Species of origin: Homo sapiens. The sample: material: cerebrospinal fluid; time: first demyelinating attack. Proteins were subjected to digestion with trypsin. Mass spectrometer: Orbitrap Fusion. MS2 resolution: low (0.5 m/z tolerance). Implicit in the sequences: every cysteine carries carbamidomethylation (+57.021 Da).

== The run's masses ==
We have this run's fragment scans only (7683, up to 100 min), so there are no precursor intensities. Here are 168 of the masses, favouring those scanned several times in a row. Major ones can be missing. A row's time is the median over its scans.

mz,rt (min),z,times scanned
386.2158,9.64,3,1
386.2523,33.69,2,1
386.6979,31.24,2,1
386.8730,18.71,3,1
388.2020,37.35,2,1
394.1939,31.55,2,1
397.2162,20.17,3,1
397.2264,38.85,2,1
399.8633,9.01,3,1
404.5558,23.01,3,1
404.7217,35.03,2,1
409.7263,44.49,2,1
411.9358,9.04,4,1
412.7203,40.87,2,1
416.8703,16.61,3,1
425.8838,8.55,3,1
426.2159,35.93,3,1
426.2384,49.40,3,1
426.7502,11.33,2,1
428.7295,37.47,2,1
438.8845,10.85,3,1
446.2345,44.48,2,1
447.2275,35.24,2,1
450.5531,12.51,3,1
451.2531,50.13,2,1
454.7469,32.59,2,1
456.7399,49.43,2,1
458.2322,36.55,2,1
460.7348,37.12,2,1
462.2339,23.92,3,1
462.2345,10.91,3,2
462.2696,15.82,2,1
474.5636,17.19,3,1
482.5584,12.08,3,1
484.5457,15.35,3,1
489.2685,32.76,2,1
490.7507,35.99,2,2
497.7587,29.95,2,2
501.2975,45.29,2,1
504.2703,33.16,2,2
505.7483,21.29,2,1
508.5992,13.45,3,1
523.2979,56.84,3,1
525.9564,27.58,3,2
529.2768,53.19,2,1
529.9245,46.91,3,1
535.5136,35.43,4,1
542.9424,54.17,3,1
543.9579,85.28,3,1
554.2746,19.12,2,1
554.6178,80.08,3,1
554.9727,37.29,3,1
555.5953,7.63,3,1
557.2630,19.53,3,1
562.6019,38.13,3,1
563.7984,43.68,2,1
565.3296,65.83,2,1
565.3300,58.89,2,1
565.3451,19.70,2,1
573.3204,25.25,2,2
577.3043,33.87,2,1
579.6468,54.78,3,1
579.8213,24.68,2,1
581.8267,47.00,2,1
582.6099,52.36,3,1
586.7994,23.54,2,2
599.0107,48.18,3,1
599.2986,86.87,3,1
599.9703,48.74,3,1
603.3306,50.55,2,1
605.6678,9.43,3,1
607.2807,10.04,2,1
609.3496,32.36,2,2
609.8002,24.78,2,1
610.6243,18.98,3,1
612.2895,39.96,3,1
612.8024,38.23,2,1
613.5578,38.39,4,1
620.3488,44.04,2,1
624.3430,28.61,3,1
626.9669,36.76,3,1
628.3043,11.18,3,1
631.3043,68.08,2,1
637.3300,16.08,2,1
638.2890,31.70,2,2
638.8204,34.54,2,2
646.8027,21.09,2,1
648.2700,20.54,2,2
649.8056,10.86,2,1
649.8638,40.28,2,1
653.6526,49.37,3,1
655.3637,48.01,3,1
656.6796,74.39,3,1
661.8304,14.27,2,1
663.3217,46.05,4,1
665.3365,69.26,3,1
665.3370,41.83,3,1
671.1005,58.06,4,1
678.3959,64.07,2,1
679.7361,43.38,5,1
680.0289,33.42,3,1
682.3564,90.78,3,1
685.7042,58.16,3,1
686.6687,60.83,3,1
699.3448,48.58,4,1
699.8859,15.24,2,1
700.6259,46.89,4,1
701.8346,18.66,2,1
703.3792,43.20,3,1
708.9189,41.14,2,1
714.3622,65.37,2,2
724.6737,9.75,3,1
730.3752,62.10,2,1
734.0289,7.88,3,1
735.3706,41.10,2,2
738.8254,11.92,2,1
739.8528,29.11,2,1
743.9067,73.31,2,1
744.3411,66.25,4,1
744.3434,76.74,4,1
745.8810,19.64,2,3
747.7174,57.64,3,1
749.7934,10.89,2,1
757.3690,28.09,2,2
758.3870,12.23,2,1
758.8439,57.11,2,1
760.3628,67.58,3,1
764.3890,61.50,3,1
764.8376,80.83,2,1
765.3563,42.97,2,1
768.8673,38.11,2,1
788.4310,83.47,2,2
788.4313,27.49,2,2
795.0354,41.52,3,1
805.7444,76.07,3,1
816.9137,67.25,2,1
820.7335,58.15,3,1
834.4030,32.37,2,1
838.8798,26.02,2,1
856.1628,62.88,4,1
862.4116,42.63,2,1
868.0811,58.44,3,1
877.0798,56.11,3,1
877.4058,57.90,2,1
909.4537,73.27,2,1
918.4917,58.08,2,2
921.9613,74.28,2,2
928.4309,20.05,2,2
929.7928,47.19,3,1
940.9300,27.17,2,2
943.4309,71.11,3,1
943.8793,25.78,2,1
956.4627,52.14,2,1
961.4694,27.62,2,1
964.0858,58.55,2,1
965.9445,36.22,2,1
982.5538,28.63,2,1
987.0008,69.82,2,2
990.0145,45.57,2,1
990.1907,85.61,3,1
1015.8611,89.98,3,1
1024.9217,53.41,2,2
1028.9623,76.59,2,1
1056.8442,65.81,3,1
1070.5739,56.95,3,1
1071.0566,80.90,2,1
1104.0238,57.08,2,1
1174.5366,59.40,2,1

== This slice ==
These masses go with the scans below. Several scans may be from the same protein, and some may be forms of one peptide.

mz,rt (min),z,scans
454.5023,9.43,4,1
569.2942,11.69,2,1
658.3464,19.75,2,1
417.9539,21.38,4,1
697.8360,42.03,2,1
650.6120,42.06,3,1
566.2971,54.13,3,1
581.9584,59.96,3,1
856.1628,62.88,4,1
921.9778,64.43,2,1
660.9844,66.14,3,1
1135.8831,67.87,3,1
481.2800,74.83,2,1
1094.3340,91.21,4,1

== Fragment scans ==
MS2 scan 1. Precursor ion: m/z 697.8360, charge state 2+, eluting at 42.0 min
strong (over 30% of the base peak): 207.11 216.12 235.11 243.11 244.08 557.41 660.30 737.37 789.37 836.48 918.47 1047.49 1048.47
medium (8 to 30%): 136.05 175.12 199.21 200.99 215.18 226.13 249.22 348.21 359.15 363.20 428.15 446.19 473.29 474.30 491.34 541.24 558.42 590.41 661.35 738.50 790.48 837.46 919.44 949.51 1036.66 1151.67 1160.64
What each peak is: 737.37 = y6, 918.47 = b8, 557.41 = b5, 243.11 = b2, 215.18 = a2, 919.44 = b8 isotope, 949.51 = y8-NH3, 738.50 = y6 isotope, 558.42 = b5 isotope
Likeliest peptide: IEEGQTLM(ox)ICGK (confidence 60%); else MTDEEIMEKLR (confidence 15%)
More than one peptide fits the precursor and some of the fragments.
Protein: DNA repair and recombination protein RAD54B (RAD54B, Q9Y620), if the peptide is right

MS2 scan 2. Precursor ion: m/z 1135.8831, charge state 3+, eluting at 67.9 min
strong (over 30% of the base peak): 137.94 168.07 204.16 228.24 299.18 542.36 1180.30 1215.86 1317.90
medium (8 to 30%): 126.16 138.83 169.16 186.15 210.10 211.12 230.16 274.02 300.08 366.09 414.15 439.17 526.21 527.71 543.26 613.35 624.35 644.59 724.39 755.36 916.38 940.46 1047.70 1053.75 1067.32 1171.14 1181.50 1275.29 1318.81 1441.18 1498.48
What each peak is: 1180.30 = y23^2+, 299.18 = b3, 228.24 = b2, 137.94 = y2^2+, 1317.90 = y26^2+, 542.36 = y5, 1215.86 = y24^2+, 1067.32 = y21^2+, 613.35 = y6, 211.12 = b2-NH3, 940.46 = y9, 1053.75 = y10, 1047.70 = b10, 755.36 = b7-NH3, 1441.18 = y28^2+, 526.21 = b5, 274.02 = y2, 624.35 = b6-NH3, 1171.14 = y23-H2O^2+, 210.10 = b2-H2O, 543.26 = y5 isotope, 527.71 = y10^2+
Likeliest peptide: VQALNDMGFAPEPAVVMGHSGEDLPMVAPGNVR (confidence 90%)
Protein: Neuronal cell adhesion molecule (NRCAM, Q92823)

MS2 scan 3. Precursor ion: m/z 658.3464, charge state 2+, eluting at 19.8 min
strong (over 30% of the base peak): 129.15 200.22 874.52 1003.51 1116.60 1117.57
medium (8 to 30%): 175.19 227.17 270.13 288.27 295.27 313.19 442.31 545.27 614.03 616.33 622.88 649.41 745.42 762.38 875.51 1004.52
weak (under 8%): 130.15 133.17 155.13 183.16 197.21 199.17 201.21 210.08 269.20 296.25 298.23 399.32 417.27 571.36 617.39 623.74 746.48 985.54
What each peak is: 288.27 = y2, 270.13 = y2-H2O, 649.41 = p-H2O^2+, 175.19 = y1, 183.16 = b2-H2O, 399.32 = y3-H2O, 417.27 = y3, 571.36 = b10^2+
Likeliest peptide: EAQAKIEEEIR (confidence 75%)
Protein: Protein DDI1 homolog 1 (DDI1, Q8WTU0), if the peptide is right

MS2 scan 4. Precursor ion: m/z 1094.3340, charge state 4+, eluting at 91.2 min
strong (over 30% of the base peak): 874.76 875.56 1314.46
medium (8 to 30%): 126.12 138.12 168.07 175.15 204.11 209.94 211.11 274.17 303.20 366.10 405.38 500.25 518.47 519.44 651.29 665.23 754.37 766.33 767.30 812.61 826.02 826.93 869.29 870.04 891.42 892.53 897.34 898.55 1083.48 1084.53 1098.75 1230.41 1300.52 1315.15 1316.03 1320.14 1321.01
What each peak is: 874.76 = y14^2+, 1314.46 = b24^2+, 1320.14 = y22^2+, 766.33 = y6, 897.34 = y7, 812.61 = b15^2+, 1083.48 = y8, 1230.41 = y9, 869.29 = b16^2+, 826.02 = y13^2+, 651.29 = y5, 767.30 = y6 isotope, 175.15 = y1, 303.20 = y2, 500.25 = b4
Likeliest peptide: EKLEPITLQSGQSLVLPCRPPIGLPPPIIFWMDNSFQR (confidence 90%)
Protein: Neuronal cell adhesion molecule (NRCAM, Q92823)

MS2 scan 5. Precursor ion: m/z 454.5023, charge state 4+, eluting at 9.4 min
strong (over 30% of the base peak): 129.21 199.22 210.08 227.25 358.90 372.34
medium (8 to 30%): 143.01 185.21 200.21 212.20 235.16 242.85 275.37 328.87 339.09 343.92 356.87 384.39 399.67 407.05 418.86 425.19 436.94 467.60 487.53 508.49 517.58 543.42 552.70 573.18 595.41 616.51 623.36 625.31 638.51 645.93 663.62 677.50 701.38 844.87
What each peak is: 199.22 = a2, 372.34 = y3, 129.21 = y1-H2O, 227.25 = b2, 645.93 = y12^2+, 595.41 = y11^2+, 508.49 = y9^2+ or b5-NH3, 275.37 = y2, 677.50 = y6-NH3
Likeliest peptide: LLVAQTSSPHSGHKPQK (confidence 90%)
Protein: Cadherin-4 (CDH4, P55283)

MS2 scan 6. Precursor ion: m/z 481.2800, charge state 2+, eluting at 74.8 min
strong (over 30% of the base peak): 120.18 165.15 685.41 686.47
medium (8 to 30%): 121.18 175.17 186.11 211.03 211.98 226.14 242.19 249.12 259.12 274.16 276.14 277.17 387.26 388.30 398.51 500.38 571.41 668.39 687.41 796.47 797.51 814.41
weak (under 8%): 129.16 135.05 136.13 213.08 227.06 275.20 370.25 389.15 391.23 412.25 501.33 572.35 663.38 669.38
What each peak is: 571.41 = y5-H2O, 276.14 = y2, 259.12 = y2-NH3, 668.39 = b6-H2O, 242.19 = b2, 129.16 = y1-H2O
Likeliest peptide: KIMKANEK (confidence 55%)
Protein: DNA-directed RNA polymerase III subunit RPC2 (POLR3B, Q9NW08), if the peptide is right

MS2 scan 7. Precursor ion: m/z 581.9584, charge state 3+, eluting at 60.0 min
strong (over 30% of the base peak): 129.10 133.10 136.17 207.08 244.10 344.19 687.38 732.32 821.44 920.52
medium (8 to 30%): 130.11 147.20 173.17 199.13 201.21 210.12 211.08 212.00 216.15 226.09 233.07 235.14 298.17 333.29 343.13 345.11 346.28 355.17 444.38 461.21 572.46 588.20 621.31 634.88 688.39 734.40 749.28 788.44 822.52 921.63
What each peak is: 136.17 = imm. Y, 687.38 = y5, 129.10 = y1-H2O, 344.19 = y5^2+, 207.08 = a2, 788.44 = y6, 688.39 = y5 isotope, 235.14 = b2, 147.20 = y1, 461.21 = y3, 333.29 = y2
Likeliest peptide: YAASSYLSLTPEQWK (confidence 90%)
Protein: Immunoglobulin lambda constant 2 (IGLC2, P0DOY2) (or a close relative)

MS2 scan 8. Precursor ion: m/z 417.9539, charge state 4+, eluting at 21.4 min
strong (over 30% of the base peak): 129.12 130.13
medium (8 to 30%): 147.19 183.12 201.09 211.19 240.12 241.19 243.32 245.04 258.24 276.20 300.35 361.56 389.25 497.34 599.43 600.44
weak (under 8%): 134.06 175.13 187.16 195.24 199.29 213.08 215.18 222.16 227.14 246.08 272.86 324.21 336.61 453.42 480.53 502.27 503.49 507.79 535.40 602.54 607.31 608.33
What each peak is: 129.12 = y1-H2O, 147.19 = y1, 599.43 = y4, 240.12 = b3-H2O, 258.24 = b3, 183.12 = b2-H2O, 300.35 = y4^2+, 201.09 = b2
Likeliest peptide: EAGDSGPLTELEHWK (confidence 75%)
Protein: Dynein axonemal heavy chain 8 (DNAH8, Q96JB1), if the peptide is right

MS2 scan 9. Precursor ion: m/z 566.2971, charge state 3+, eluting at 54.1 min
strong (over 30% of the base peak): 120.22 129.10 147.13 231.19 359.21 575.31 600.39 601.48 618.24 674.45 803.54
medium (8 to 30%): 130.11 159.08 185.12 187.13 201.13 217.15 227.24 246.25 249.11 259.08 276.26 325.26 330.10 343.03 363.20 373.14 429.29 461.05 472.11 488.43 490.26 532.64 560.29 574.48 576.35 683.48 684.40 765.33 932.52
What each peak is: 129.10 = y1-H2O, 674.45 = b7, 147.13 = y1, 231.19 = y5^2+, 803.54 = b8, 159.08 = y3^2+, 574.48 = b11-H2O^2+, 259.08 = b5^2+, 217.15 = b2-H2O, 461.05 = b14^3+ or y5, 488.43 = y15^3+ or a5
Likeliest peptide: HPLAPSAEQHPASGGLK (confidence 85%)
Protein: Phosphatidylinositol N-acetylglucosaminyltransferase subunit Q (PIGQ, Q9BRB3)

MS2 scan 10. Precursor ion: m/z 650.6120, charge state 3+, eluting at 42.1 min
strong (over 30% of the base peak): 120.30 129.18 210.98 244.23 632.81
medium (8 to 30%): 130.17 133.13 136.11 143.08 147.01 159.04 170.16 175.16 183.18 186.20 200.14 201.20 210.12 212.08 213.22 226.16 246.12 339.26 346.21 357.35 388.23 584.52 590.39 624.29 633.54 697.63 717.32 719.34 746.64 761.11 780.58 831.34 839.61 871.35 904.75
What each peak is: 632.81 = y9^2+, 159.04 = imm. W, 761.11 = y5, 136.11 = imm. Y, 175.16 = y1, 346.21 = b3, 624.29 = y4, 186.20 = b2, 584.52 = y8^2+, 746.64 = y11^2+
Likeliest peptide: ANCINLPGWYHCECR (confidence 99%)
Protein: Protein kinase C-binding protein NELL2 (NELL2, Q99435)

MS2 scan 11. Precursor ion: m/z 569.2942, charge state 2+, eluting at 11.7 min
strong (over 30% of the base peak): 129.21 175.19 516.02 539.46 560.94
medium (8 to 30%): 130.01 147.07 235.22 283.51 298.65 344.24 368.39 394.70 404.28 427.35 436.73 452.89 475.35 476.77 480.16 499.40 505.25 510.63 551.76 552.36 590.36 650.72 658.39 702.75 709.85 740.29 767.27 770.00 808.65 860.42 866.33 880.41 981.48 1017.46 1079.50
What each peak is: 175.19 = y1, 129.21 = a1, 981.48 = y7, 475.35 = y3, 767.27 = y5, 880.41 = y6
Likeliest peptide: RTIYEYHR (confidence 95%)
Protein: Plexin domain-containing protein 2 (PLXDC2, Q6UX71)

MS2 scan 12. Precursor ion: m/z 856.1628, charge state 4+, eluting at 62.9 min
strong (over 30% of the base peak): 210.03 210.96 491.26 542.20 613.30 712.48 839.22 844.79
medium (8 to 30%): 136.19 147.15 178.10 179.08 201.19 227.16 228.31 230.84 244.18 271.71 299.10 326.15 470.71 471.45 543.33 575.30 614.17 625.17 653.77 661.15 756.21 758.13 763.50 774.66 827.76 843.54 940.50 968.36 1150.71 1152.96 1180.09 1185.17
Against scan 2, the neutral mass is about 15.99 Da heavier. Shared peaks include that scan's b2, b3, y5, y6, y9 and y23^2+.
What each peak is: 542.20 = y5, 210.03 = b2-H2O, 613.30 = y6, 712.48 = y7, 470.71 = y9^2+, 543.33 = y5 isotope, 940.50 = y9, 614.17 = y6 isotope, 228.31 = b2, 843.54 = y8, 1185.17 = b23^2+, 271.71 = y5^2+, 1150.71 = y11-H2O, 299.10 = b3, 1180.09 = y23^2+
Likeliest peptide: VQALNDM(ox)GFAPEPAVVMGHSGEDLPMVAPGNVR (confidence 65%); else VQALNDMGFAPEPAVVM(ox)GHSGEDLPMVAPGNVR (confidence 20%)
The doubt is over which residue is modified.
Protein: Neuronal cell adhesion molecule (NRCAM, Q92823)

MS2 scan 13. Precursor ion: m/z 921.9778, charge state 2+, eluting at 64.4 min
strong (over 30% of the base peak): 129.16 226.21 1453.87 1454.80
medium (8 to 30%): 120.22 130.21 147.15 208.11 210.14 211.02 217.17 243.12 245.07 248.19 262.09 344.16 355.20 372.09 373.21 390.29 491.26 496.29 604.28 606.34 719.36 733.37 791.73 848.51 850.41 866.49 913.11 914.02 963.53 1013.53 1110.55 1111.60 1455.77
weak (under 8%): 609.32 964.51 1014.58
What each peak is: none made
Likeliest peptide: unassigned

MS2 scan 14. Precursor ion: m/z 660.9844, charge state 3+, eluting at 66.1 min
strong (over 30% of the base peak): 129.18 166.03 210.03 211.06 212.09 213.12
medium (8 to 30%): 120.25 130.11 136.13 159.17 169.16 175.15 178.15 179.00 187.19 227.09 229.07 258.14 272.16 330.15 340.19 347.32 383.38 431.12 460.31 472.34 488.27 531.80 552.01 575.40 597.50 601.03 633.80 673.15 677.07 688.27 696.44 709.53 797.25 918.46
What each peak is: 211.06 = b2-H2O, 688.27 = y6, 575.40 = y5, 272.16 = y2-H2O, 175.15 = y1, 120.25 = imm. F, 460.31 = y4, 347.32 = y3, 918.46 = y8, 229.07 = b2, 330.15 = b3 or y3-NH3
Likeliest peptide: IDTIAADESFTELDLGDR (confidence 90%)
Protein: Ephrin type-A receptor 5 (EPHA5, P54756)

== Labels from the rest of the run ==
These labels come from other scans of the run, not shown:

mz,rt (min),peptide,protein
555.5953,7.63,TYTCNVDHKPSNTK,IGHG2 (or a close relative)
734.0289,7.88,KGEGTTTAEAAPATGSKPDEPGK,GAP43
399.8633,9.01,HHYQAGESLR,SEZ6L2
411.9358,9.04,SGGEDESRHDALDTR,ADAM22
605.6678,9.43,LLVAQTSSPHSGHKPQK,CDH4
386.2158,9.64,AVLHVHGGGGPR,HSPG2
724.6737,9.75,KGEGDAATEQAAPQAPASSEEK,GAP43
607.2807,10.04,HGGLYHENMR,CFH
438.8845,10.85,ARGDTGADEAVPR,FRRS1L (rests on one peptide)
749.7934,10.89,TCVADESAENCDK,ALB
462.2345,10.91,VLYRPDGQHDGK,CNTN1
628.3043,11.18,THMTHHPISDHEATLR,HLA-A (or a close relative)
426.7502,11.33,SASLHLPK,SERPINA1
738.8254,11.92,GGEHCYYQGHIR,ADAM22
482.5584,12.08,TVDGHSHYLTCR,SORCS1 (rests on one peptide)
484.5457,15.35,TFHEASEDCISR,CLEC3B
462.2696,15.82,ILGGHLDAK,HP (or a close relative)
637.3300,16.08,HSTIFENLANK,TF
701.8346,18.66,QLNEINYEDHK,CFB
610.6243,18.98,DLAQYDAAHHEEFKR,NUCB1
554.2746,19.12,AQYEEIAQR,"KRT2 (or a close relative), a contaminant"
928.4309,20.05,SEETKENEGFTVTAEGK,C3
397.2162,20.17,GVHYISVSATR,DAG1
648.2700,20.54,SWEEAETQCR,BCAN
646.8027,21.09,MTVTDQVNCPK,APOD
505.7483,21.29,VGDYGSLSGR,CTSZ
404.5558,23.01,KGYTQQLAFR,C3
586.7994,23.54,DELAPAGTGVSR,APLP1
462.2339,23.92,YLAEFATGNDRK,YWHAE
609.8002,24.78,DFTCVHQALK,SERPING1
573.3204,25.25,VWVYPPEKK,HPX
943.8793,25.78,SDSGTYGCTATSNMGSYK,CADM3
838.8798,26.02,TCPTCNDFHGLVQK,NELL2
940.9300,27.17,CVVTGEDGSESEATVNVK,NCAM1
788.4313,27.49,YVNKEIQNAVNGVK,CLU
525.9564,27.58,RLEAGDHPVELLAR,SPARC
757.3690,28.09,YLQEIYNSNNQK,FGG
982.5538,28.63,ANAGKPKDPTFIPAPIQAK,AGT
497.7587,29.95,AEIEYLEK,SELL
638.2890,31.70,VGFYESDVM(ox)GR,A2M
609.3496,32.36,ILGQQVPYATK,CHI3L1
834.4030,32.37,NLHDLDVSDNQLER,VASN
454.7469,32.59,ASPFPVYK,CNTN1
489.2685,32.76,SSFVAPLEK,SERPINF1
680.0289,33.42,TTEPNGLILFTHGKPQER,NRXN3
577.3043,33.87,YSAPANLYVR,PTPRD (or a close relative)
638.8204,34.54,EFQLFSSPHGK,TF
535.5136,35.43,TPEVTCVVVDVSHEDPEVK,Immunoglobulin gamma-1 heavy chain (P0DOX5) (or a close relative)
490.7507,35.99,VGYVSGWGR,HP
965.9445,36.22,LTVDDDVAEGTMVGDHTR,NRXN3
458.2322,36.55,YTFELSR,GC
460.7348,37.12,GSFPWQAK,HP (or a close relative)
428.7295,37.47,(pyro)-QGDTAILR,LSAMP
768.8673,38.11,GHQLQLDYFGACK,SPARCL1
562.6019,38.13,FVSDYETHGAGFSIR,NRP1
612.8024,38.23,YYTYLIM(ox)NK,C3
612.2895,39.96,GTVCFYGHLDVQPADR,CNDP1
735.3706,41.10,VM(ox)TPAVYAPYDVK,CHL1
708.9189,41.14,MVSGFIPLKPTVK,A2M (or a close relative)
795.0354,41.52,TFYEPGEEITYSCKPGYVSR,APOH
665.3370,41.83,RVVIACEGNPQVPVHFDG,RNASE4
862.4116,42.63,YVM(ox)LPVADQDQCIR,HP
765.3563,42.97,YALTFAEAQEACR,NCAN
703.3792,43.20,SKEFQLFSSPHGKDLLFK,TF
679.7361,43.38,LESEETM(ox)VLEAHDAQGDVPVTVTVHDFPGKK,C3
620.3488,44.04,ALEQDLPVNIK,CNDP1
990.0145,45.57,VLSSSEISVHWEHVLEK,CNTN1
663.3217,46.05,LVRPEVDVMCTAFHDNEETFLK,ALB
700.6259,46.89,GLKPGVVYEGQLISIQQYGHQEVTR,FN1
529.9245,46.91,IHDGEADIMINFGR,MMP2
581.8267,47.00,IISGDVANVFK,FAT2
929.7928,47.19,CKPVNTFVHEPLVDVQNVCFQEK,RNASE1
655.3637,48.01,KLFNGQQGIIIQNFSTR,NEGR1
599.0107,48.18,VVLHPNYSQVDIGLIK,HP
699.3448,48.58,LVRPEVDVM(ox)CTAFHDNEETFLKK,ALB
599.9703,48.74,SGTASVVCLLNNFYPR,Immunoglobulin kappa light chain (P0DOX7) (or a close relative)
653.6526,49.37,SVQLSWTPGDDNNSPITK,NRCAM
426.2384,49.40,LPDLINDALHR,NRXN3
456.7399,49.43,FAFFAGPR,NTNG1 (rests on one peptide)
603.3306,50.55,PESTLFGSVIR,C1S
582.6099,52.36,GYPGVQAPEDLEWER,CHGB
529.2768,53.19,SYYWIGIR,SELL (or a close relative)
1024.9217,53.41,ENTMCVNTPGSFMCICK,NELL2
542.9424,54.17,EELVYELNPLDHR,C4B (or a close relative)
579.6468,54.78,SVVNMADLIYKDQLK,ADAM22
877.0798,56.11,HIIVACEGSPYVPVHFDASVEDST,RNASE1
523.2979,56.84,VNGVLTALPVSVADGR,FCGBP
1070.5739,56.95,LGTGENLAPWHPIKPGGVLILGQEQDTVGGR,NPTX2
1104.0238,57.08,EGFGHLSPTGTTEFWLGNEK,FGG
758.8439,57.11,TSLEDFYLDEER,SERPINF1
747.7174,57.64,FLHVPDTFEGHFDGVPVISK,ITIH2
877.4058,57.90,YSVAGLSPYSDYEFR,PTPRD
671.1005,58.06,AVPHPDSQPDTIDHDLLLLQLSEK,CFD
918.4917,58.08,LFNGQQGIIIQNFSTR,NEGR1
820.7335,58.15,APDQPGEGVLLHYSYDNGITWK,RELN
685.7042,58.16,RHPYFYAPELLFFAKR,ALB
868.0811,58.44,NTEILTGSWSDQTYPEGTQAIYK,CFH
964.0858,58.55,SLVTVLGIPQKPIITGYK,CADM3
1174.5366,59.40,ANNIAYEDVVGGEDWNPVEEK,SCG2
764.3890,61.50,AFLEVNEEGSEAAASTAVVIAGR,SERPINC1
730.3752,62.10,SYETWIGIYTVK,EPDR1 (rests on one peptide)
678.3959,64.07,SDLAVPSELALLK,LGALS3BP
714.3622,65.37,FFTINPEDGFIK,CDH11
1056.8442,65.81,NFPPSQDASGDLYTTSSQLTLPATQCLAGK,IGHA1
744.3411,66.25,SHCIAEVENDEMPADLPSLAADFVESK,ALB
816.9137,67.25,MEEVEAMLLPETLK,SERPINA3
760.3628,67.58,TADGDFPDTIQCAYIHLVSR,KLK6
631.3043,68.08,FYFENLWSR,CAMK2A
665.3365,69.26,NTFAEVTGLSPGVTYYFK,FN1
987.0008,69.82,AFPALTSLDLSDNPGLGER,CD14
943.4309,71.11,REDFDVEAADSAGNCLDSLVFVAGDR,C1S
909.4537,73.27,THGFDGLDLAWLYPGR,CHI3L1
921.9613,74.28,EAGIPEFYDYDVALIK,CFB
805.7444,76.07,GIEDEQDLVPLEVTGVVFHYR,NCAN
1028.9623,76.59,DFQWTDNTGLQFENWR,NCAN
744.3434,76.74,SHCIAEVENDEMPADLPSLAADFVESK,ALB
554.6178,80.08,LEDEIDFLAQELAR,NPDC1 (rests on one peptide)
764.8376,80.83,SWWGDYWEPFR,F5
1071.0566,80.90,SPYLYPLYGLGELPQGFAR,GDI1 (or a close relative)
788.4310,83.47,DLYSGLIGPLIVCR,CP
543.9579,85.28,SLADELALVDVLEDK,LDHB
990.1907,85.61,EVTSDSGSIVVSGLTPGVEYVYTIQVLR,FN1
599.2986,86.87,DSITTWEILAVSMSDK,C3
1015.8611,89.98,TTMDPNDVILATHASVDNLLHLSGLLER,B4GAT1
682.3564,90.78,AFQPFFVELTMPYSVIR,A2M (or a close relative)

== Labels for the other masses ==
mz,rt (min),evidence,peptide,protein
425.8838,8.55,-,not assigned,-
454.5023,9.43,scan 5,LLVAQTSSPHSGHKPQK,CDH4
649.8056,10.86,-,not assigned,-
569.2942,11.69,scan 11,RTIYEYHR,PLXDC2
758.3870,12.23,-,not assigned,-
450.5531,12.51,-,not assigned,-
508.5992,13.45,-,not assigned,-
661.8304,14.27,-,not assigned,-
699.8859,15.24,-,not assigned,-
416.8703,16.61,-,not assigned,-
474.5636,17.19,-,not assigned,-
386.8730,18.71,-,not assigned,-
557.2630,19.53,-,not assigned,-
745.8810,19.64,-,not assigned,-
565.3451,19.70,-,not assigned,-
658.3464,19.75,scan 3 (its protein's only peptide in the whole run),EAQAKIEEEIR (uncertain),"DDI1, if the peptide is right (rests on one peptide)"
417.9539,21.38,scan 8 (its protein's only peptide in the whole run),EAGDSGPLTELEHWK (uncertain),"DNAH8, if the peptide is right (rests on one peptide)"
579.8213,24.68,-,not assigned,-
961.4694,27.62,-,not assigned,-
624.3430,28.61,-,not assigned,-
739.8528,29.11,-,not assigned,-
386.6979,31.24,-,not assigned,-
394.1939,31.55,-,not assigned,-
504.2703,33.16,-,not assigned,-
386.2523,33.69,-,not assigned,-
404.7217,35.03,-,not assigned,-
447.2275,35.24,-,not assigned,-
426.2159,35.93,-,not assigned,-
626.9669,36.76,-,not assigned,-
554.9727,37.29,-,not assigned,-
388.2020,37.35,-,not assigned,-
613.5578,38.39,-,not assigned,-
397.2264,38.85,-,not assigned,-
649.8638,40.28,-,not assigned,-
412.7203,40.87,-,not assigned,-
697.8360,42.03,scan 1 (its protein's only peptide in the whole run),IEEGQTLM(ox)ICGK (uncertain),"RAD54B, if the peptide is right (rests on one peptide)"
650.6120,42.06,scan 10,ANCINLPGWYHCECR,NELL2
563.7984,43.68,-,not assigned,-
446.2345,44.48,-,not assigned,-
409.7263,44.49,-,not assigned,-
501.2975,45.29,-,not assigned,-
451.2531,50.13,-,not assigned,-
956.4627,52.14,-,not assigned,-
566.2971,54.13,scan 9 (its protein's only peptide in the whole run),HPLAPSAEQHPASGGLK,PIGQ (rests on one peptide)
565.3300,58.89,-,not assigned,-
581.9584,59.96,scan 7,YAASSYLSLTPEQWK,IGLC2 (or a close relative)
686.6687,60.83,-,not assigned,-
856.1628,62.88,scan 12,VQALNDM(ox)GFAPEPAVVMGHSGEDLPMVAPGNVR (site uncertain),NRCAM
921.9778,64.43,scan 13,not assigned,-
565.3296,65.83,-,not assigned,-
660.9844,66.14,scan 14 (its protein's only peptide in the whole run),IDTIAADESFTELDLGDR,EPHA5 (rests on one peptide)
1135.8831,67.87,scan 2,VQALNDMGFAPEPAVVMGHSGEDLPMVAPGNVR,NRCAM
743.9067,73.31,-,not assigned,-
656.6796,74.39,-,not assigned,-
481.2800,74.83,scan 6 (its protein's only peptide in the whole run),KIMKANEK (uncertain),"POLR3B, if the peptide is right (rests on one peptide)"
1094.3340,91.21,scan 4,EKLEPITLQSGQSLVLPCRPPIGLPPPIIFWMDNSFQR,NRCAM

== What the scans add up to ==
- Scans 2, 4 and 12: 2 peptides of Neuronal cell adhesion molecule (NRCAM, Q92823). These scans cover residues 150-187 and 821-853 of its 1304 residues.